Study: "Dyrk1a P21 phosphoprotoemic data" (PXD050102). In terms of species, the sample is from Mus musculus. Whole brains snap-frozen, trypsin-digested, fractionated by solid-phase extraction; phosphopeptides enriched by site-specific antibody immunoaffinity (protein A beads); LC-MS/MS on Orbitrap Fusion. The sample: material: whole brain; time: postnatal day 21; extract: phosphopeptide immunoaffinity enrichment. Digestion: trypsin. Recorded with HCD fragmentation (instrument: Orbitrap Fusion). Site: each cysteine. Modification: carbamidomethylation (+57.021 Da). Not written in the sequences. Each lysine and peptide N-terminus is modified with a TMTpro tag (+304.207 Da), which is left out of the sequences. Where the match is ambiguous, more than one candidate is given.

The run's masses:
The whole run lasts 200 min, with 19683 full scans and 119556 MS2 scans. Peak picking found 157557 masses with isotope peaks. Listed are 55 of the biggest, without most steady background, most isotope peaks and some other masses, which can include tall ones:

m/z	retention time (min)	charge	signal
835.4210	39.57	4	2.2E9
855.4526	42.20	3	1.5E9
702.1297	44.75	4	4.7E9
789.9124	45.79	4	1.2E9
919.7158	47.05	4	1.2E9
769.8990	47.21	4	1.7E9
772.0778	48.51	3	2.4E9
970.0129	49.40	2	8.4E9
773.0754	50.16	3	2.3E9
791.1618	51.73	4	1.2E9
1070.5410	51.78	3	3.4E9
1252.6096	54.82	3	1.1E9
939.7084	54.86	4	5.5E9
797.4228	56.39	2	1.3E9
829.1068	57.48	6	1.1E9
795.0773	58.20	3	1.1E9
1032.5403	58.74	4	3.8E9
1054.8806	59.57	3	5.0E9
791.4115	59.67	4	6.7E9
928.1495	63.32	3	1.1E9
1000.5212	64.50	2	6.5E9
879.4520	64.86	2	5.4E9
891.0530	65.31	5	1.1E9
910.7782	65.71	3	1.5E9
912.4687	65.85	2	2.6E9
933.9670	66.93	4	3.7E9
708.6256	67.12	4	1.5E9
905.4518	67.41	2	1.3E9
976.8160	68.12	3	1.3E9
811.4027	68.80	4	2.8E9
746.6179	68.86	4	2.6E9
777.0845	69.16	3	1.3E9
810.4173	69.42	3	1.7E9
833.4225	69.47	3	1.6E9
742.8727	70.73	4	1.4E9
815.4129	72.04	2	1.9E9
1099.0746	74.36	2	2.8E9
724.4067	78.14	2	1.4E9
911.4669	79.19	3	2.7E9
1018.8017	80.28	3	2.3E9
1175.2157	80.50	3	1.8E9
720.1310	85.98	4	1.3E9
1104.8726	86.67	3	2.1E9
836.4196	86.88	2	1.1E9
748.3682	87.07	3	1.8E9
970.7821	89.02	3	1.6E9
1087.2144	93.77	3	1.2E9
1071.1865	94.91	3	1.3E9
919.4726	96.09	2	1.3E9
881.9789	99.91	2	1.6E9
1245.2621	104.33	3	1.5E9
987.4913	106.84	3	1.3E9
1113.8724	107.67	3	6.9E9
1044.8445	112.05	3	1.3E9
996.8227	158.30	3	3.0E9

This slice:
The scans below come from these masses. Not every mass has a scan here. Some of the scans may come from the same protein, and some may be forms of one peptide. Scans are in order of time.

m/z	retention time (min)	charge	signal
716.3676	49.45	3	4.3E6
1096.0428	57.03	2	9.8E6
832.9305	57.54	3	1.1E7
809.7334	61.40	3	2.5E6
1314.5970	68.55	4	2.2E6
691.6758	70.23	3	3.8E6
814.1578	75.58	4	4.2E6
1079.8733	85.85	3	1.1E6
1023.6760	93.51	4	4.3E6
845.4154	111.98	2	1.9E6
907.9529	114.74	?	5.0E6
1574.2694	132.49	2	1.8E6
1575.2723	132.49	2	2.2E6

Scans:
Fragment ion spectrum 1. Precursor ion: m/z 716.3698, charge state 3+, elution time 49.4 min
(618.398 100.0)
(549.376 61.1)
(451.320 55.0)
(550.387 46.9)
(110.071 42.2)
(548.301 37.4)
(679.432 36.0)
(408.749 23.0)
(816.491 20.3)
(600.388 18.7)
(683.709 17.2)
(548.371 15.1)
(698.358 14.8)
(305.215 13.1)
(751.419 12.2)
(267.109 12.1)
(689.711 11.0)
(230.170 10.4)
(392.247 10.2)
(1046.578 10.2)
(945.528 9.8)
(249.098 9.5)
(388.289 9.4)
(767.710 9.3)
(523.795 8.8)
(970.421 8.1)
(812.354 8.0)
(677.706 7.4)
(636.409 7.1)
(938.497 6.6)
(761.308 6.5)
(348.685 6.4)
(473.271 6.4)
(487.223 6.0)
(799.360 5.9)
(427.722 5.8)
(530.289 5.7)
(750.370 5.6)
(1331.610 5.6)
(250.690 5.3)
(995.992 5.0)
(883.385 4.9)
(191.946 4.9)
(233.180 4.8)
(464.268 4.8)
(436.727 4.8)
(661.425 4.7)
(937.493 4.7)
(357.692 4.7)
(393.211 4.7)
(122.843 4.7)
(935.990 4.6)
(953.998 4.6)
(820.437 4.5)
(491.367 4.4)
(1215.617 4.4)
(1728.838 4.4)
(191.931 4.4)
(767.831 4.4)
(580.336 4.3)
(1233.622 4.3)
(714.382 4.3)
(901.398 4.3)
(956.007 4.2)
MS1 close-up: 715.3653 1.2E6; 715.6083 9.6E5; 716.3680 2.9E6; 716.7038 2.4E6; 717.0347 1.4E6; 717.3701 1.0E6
Possible peptides:
1. SSS(ph)PSASLTEHEVK [0.85]
2. SS(ph)SPSASLTEHEVK [0.15]
These differ only in where the modification sits.
Protein: Whsc1 protein (Nsd2, B2RY48)
What each peak is, taking the likeliest candidate: 110.071 (Imm-H), 249.098 (internal-EH-H2O), 267.109 (internal-EH), 305.215 (cleaved tag), 392.247 (b1+), 408.749 (y4++), 451.320 (y1+), 464.268 (y5-H2O++), 473.271 (y5++), 523.795 (y6++), 548.301 (b3-H3PO4+), 550.387 (y2+), 580.336 (y7++), 661.425 (y3-H2O+), 679.432 (y3+), 683.709 (precursor-H3PO4+++), 750.370 (b12-H3PO4++), 751.419 (y11++), 799.360 (b12++), 812.354 (b5-H2O+), 816.491 (y4+), 883.385 (b6-H2O+), 901.398 (b6+), 945.528 (y5+), 970.421 (b7-H2O+), 1046.578 (y6+), 1233.622 (b10-H3PO4+), 1331.610 (b10+)

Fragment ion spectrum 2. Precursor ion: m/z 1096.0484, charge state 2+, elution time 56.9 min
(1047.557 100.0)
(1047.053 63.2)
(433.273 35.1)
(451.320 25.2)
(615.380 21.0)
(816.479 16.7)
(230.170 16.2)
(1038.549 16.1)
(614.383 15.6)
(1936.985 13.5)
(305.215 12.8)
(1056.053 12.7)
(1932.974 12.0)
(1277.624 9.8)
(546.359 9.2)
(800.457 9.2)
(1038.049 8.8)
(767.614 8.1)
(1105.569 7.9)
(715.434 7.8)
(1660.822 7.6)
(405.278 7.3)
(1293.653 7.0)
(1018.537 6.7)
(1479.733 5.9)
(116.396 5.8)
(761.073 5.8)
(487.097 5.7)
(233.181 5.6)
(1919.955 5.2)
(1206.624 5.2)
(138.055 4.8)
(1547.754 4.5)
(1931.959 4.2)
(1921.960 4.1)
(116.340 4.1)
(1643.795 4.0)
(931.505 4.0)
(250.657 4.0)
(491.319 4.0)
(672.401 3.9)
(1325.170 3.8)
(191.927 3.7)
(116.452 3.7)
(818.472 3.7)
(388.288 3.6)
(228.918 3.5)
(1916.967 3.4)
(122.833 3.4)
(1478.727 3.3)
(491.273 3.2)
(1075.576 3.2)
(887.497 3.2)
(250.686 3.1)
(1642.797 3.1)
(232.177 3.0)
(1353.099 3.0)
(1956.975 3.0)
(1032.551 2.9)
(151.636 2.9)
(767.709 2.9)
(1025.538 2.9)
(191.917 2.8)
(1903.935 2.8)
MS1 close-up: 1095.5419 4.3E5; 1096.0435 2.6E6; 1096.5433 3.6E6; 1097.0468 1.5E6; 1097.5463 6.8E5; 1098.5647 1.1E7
Possible peptides:
1. QLS(ph)GQSTSSDTTYK [0.99]
Protein: Transcription factor 20 (Tcf20, Q9EPQ8)
What each peak is: 305.215 (cleaved tag), 405.278 (a1+), 433.273 (b1+), 451.320 (y1+), 546.359 (b2+), 614.383 (y2+), 615.380 (b3-H3PO4+), 672.401 (b4-H3PO4+), 715.434 (y3+), 800.457 (b5-H3PO4+), 816.479 (y4+), 887.497 (b6-H3PO4+), 931.505 (y5+), 1018.537 (y6+), 1047.053 (precursor-H3PO4++), 1047.557 (precursor-H3PO4++ M+1), 1075.576 (b8-H3PO4+), 1105.569 (y7+), 1206.624 (y8+), 1277.624 (b10-H3PO4+), 1293.653 (y9+), 1478.727 (y11+), 1479.733 (b12-H3PO4+), 1547.754 (y12-H3PO4+), 1642.797 (b13-H3PO4+), 1643.795 (b13-H3PO4+ M+1), 1660.822 (y13-H3PO4+)

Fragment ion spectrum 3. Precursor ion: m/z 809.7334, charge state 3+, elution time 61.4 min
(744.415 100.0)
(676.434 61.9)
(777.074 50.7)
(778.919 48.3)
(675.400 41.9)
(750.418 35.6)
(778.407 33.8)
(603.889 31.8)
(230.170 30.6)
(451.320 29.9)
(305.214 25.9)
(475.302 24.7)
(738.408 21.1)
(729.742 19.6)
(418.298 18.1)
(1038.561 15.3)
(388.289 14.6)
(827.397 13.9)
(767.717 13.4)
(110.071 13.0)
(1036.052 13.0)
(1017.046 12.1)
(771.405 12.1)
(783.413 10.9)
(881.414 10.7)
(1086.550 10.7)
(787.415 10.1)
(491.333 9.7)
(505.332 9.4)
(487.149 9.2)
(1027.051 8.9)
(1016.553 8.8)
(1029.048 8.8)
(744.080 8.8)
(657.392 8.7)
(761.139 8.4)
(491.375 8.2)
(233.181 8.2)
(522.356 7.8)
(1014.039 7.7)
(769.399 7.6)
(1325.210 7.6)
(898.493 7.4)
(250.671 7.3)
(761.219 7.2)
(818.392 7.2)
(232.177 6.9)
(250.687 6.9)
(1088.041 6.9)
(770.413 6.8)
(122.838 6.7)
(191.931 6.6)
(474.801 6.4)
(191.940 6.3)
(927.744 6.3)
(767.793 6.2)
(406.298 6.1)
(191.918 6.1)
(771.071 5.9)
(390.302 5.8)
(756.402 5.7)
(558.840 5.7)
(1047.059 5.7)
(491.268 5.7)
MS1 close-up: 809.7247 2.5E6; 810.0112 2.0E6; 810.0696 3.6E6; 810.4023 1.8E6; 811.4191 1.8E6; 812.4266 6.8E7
Possible peptides:
1. LSTS(ph)PATRDEAAS(ph)PGAK [0.80]
2. LST(ph)SPATRDEAAS(ph)PGAK [0.05]
3. something else [0.15]
These differ only in where the modification sits.
Protein: Transcription factor 20 (Tcf20, Q9EPQ8)
What each peak is, taking the likeliest candidate: 305.214 (cleaved tag), 390.302 (a1+), 418.298 (b1+), 451.320 (y1+), 505.332 (b2+), 522.356 (y2+), 675.400 (b4-H3PO4+), 676.434 (y4+), 777.074 (precursor-H3PO4+++), 778.919 (y13-H3PO4++), 827.397 (b13-H3PO4++)

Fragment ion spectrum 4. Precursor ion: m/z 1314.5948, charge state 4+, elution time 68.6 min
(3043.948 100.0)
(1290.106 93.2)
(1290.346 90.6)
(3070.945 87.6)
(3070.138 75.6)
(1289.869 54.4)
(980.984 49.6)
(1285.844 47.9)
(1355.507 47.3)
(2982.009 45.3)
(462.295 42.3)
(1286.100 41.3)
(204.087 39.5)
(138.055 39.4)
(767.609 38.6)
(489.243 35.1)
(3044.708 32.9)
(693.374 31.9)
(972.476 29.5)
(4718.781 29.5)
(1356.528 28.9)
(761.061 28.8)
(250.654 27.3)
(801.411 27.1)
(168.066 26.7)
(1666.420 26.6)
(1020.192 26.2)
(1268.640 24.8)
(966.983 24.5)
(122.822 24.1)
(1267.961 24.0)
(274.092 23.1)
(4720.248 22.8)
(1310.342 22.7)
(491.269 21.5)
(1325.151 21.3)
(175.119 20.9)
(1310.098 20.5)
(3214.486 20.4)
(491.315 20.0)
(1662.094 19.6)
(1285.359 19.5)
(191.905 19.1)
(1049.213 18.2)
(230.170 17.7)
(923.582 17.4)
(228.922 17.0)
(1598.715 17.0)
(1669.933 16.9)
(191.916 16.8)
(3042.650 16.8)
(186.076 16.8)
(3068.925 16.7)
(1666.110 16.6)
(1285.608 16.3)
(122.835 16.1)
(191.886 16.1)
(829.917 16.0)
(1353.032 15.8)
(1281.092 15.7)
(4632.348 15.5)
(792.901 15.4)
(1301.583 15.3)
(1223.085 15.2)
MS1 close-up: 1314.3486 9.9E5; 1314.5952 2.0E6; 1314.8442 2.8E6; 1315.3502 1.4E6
Possible peptides:
1. KADSCTNSEGSSQPEEQLKS(ph)PMAESLDGGCSSSSEDQGER via the M+1 peak [0.40]
2. KADSCTNSEGSSQPEEQLKSPMAES(ph)LDGGCSSSSEDQGER via the M+1 peak [0.15]
3. something else [0.45]
These differ only in where the modification sits.
Protein: Transcription factor 20 (Tcf20, Q9EPQ8), if the peptide is right
What each peak is, taking the likeliest candidate: 175.119 (y1+), 462.295 (b3++), 489.243 (y4+), 693.374 (b7++), 792.901 (b9-NH3++), 801.411 (b9++), 829.917 (b10++), 923.582 (b3+), 972.476 (b13-NH3++), 980.984 (b13++), 1310.098 (precursor-NH3++++), 1310.342 (precursor-NH3++++ M+1), 1355.507 (y13+), 1598.715 (y27-H3PO4++)

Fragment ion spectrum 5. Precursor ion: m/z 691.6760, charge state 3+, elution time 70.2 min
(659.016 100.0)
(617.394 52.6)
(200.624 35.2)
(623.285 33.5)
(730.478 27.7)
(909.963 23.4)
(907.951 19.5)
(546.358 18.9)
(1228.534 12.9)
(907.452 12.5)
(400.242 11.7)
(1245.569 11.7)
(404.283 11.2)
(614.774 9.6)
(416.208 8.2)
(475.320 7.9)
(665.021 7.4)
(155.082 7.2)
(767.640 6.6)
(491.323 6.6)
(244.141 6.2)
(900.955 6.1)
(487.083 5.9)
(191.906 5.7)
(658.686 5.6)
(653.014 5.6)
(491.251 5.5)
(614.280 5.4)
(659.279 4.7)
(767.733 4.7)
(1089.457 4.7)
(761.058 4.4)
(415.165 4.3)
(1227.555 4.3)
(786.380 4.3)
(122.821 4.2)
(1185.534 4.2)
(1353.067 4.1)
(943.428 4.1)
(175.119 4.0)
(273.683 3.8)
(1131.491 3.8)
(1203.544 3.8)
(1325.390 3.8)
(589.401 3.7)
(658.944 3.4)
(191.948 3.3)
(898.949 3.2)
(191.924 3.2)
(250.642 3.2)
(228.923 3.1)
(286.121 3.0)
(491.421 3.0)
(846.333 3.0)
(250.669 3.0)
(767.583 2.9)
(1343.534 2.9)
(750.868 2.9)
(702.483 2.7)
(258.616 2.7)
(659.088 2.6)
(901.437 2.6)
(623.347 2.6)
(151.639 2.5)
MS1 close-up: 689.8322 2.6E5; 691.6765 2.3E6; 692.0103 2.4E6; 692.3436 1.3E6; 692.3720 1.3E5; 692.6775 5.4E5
Possible peptides:
1. VAAALPGMESTQDRS(ph)R [0.98]
Protein: Ras-related protein Rab-6A (Rab6a, P35279)
What each peak is: 155.082 (internal-PG), 175.119 (y1+), 200.624 (y3-H3PO4++), 244.141 (y2-H3PO4+), 286.121 (internal-PGM), 400.242 (y3-H3PO4+), 404.283 (b1+), 415.165 (internal-PGME), 416.208 (y7-H3PO4++), 475.320 (b2+), 546.358 (b3+), 589.401 (a4+), 617.394 (b4+), 623.285 (y11-H3PO4++), 659.016 (precursor-H3PO4+++), 702.483 (a5+), 730.478 (b5+), 750.868 (y14-H3PO4++), 786.380 (y15-H3PO4++), 1245.569 (y11-H3PO4+), 1343.534 (y11+)

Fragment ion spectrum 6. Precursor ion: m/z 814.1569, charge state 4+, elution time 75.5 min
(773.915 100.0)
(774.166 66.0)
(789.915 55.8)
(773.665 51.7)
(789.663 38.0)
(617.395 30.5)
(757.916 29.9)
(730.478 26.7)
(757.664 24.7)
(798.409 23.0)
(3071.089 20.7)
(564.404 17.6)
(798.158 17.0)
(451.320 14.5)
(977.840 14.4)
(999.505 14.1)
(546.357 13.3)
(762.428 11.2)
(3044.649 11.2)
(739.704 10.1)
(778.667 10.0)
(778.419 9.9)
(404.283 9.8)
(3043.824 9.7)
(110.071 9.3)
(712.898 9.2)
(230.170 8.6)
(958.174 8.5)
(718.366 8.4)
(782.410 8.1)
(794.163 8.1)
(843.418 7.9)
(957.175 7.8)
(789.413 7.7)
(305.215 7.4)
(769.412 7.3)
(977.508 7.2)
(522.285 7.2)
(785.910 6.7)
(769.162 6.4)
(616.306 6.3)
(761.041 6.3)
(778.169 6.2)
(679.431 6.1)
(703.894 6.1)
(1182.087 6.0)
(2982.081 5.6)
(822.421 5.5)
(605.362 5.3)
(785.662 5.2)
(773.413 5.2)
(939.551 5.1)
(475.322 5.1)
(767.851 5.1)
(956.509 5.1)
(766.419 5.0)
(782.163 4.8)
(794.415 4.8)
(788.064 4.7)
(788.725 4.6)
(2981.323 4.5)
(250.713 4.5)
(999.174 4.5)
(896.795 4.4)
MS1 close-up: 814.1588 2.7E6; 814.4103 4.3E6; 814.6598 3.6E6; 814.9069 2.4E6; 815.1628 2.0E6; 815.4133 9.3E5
Possible peptides:
1. VAAALPGM(ox)ES(ph)TQDRSREDM(ox)IDIK [0.40]
2. VAAALPGM(ox)ESTQDRS(ph)REDM(ox)IDIK [0.35]
3. VAAALPGM(ox)EST(ph)QDRSREDM(ox)IDIK [0.15]
These differ only in where the modification sits.
Protein: Ras-related protein Rab-6A (Rab6a, P35279)
What each peak is, taking the likeliest candidate: 305.215 (cleaved tag), 404.283 (b1+), 451.320 (y1+), 475.322 (b2+), 546.357 (b3+), 564.404 (y2+), 617.395 (b4+), 679.431 (y3+), 730.478 (b5+), 789.663 (precursor-H3PO4++++), 789.915 (precursor-H3PO4++++ M+1), 798.158 (precursor-CH4SO++++), 798.409 (precursor-CH4SO++++ M+1), 939.551 (y5+)

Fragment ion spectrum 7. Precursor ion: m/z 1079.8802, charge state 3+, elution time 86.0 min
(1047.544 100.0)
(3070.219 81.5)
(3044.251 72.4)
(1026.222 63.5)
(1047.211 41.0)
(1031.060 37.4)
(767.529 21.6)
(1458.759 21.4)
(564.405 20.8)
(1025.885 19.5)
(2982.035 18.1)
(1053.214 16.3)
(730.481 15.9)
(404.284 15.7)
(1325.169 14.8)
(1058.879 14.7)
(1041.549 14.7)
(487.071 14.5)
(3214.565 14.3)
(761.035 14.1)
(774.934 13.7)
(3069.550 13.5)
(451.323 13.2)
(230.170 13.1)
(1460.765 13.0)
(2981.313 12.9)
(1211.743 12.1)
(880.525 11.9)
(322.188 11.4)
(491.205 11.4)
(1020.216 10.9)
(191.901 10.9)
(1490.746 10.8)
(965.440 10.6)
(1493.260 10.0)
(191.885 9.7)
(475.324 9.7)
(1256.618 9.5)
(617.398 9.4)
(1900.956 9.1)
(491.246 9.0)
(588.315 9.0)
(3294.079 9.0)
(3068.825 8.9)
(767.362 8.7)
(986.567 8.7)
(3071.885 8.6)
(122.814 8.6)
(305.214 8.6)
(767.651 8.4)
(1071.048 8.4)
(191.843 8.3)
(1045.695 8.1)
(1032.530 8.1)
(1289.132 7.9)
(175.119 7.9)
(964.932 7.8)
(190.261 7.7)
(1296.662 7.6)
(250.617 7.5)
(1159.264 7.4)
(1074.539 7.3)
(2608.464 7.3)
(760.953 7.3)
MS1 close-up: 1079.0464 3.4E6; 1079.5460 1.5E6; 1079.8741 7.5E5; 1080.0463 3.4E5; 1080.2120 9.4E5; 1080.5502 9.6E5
Against scan 5, this peptide measures about 1164.61 Da heavier. The peaks in common include scan 5's b1+, b2+, b4+ and b5+.
Possible peptides:
1. VAAALPGM(ox)ESTQDRS(ph)REDMIDIK [0.85]
2. something else [0.15]
Protein: Ras-related protein Rab-6A (Rab6a, P35279)
What each peak is: 305.214 (cleaved tag), 404.284 (b1+), 451.323 (y1+), 475.324 (b2+), 564.405 (y2+), 617.398 (b4+), 730.481 (b5+), 774.934 (y10-H3PO4++), 1047.211 (precursor-H3PO4+++), 1047.544 (precursor-H3PO4+++ M+1), 1458.759 (b12-H2O+), 1490.746 (y9+)

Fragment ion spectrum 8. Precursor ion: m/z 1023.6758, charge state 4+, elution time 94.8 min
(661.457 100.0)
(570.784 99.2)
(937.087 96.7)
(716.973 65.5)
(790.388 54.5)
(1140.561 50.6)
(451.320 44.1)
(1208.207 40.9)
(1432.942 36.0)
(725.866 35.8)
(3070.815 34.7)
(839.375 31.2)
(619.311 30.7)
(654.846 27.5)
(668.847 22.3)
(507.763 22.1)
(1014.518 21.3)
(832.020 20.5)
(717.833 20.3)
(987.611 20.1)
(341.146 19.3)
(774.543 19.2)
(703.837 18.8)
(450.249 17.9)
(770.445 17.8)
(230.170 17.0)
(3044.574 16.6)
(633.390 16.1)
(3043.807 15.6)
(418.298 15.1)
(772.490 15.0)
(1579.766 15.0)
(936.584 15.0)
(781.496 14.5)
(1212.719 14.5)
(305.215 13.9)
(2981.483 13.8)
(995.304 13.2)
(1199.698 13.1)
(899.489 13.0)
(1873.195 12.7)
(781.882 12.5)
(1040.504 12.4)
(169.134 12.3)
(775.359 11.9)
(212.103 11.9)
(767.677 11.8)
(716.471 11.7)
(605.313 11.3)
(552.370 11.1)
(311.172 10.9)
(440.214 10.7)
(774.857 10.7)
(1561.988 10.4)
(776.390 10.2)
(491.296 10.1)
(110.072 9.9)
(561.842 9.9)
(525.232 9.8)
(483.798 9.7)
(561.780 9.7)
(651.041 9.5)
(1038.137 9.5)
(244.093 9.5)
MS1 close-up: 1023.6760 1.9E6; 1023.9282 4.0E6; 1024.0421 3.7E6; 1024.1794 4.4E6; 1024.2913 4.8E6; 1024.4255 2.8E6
Possible peptides: no peptide assigned

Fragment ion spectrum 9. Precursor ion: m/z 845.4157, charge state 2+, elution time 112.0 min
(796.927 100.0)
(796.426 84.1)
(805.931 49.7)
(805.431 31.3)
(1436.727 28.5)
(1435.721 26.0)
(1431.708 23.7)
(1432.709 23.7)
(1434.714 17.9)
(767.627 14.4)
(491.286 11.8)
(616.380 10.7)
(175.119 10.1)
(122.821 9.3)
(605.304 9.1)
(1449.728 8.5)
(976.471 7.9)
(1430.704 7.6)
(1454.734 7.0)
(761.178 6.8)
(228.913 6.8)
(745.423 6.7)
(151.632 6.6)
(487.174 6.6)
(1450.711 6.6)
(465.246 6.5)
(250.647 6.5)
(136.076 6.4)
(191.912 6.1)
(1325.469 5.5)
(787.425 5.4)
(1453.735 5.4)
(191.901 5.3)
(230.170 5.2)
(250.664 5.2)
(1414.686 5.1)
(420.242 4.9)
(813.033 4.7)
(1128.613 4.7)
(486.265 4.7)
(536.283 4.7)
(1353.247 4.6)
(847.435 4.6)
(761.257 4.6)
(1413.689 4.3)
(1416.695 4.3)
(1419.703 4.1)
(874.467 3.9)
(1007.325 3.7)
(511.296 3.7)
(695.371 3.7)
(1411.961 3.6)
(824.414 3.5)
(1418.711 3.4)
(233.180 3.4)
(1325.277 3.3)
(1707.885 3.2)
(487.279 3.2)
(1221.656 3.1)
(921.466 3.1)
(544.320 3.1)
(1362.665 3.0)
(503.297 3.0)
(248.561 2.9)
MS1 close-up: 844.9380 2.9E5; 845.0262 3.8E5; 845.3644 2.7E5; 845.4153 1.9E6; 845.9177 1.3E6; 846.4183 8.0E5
Possible peptides:
1. CAS(ph)LEEILSQR [0.99]
Protein: Pleckstrin homology domain-containing family O member 1 (Plekho1, Q9JIY0)
What each peak is: 175.119 (y1+), 465.246 (b1+), 486.265 (y4-NH3+), 503.297 (y4+), 536.283 (b2+), 605.304 (b3-H3PO4+), 616.380 (y5+), 745.423 (y6+), 796.426 (precursor-H3PO4++), 796.927 (precursor-H3PO4++ M+1), 847.435 (b5-H3PO4+), 874.467 (y7+), 976.471 (b6-H3PO4+)

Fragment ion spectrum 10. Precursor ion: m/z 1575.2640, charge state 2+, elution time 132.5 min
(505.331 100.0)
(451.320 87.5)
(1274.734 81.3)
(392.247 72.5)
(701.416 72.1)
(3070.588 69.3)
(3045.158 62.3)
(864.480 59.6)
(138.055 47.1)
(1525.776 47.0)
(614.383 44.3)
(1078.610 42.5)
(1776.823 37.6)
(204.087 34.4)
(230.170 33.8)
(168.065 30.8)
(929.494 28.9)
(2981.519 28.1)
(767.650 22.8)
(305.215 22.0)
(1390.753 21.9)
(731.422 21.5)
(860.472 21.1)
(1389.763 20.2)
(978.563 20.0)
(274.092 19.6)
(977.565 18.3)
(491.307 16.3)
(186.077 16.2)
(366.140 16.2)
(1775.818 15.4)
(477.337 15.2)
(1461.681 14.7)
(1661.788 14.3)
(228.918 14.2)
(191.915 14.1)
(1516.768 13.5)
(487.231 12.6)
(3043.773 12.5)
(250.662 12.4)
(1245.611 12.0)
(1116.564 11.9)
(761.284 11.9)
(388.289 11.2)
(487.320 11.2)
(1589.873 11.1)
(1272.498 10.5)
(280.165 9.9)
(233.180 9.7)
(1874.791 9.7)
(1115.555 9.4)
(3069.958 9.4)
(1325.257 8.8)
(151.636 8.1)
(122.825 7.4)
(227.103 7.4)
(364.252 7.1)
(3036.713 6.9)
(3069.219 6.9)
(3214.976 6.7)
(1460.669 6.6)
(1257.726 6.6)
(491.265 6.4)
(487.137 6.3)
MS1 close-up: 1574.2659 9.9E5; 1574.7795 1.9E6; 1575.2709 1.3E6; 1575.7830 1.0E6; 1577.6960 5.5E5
Possible peptides:
1. SLPEES(ph)GEETDTVDPVTLYSYK via the M+2 peak [0.95]
Protein: Inter-alpha-trypsin inhibitor heavy chain H2 (Itih2, Q61703)
What each peak is: 227.103 (internal-PE), 305.215 (cleaved tag), 364.252 (a1+), 392.247 (b1+), 451.320 (y1+), 477.337 (a2+), 487.320 (b2-H2O+), 505.331 (b2+), 614.383 (y2+), 701.416 (y3+), 731.422 (b4+), 860.472 (b5+), 864.480 (y4+), 929.494 (b6-H3PO4+), 977.565 (y5+), 978.563 (y5+ M+1), 1078.610 (y6+), 1115.555 (b8-H3PO4+), 1116.564 (b8-H3PO4+ M+1), 1274.734 (y8+), 1389.763 (y9+), 1460.669 (b11-H3PO4+), 1461.681 (b11-H3PO4+ M+1), 1589.873 (y11+), 1775.818 (b14-H3PO4+), 1776.823 (b14-H3PO4+ M+1)

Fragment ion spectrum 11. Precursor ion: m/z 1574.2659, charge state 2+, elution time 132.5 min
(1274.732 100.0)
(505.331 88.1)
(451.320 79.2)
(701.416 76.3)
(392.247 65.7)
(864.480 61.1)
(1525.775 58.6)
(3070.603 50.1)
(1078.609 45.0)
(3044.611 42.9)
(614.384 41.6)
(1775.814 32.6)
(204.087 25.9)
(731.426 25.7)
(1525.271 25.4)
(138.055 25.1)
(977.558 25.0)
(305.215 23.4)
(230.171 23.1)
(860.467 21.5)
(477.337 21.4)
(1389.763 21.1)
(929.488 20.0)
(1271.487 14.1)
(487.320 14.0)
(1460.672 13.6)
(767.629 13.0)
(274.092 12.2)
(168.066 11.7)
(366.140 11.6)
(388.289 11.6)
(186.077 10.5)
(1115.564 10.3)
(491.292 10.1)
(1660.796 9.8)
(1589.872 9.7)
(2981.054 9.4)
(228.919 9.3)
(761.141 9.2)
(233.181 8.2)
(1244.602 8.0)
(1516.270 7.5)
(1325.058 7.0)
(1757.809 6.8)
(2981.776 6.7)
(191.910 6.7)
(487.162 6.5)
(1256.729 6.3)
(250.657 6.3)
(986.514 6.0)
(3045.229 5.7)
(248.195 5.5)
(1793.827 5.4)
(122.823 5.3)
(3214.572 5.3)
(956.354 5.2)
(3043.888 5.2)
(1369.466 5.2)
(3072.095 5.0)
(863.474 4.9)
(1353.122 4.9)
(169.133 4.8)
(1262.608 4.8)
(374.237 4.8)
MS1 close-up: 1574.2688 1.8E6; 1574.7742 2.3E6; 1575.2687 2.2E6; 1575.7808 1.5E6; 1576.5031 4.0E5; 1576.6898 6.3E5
Possible peptides:
1. SLPEES(ph)GEETDTVDPVTLYSYK [0.75]
2. SLPEESGEET(ph)DTVDPVTLYSYK [0.25]
These differ only in where the modification sits.
Protein: Inter-alpha-trypsin inhibitor heavy chain H2 (Itih2, Q61703)
What each peak is, taking the likeliest candidate: 305.215 (cleaved tag), 392.247 (b1+), 451.320 (y1+), 477.337 (a2+), 487.320 (b2-H2O+), 505.331 (b2+), 614.384 (y2+), 701.416 (y3+), 731.426 (b4+), 860.467 (b5+), 864.480 (y4+), 929.488 (b6-H3PO4+), 977.558 (y5+), 986.514 (b7-H3PO4+), 1078.609 (y6+), 1115.564 (b8-H3PO4+), 1244.602 (b9-H3PO4+), 1256.729 (y8-H2O+), 1274.732 (y8+), 1389.763 (y9+), 1460.672 (b11-H3PO4+), 1525.271 (precursor-H3PO4++), 1525.775 (precursor-H3PO4++ M+1), 1589.872 (y11+), 1660.796 (b13-H3PO4+), 1775.814 (b14-H3PO4+)

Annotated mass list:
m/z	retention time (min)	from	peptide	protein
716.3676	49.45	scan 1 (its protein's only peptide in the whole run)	SSS(ph)PSASLTEHEVK (site uncertain)	Nsd2 (rests on one peptide)
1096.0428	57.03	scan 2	QLS(ph)GQSTSSDTTYK	Tcf20
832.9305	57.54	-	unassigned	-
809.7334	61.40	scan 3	LSTS(ph)PATRDEAAS(ph)PGAK (site uncertain)	Tcf20
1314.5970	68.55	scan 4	KADSCTNSEGSSQPEEQLKS(ph)PMAESLDGGCSSSSEDQGER via the M+1 peak (only a guess)	Tcf20, if the peptide is right
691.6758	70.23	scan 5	VAAALPGMESTQDRS(ph)R	Rab6a
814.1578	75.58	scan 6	VAAALPGM(ox)ES(ph)TQDRSREDM(ox)IDIK (site uncertain)	Rab6a
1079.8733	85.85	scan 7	VAAALPGM(ox)ESTQDRS(ph)REDMIDIK	Rab6a
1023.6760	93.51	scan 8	unassigned	-
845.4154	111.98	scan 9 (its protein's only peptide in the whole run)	CAS(ph)LEEILSQR	Plekho1 (rests on one peptide)
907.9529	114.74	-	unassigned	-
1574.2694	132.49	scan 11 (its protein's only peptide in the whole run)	SLPEES(ph)GEETDTVDPVTLYSYK (site uncertain)	Itih2 (rests on one peptide)
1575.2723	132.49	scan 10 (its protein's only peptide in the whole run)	SLPEES(ph)GEETDTVDPVTLYSYK via the M+2 peak	Itih2 (rests on one peptide)

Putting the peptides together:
- Scans 2 and 3: 2 peptides of Transcription factor 20 (Tcf20, Q9EPQ8). These scans cover residues 565-578 and 600-616 of its 1987 residues. Scan 4 may belong here too.
- Scans 5, 6 and 7: 2 peptides of Ras-related protein Rab-6A (Rab6a, P35279). These scans cover residues 170-192 of its 208 residues.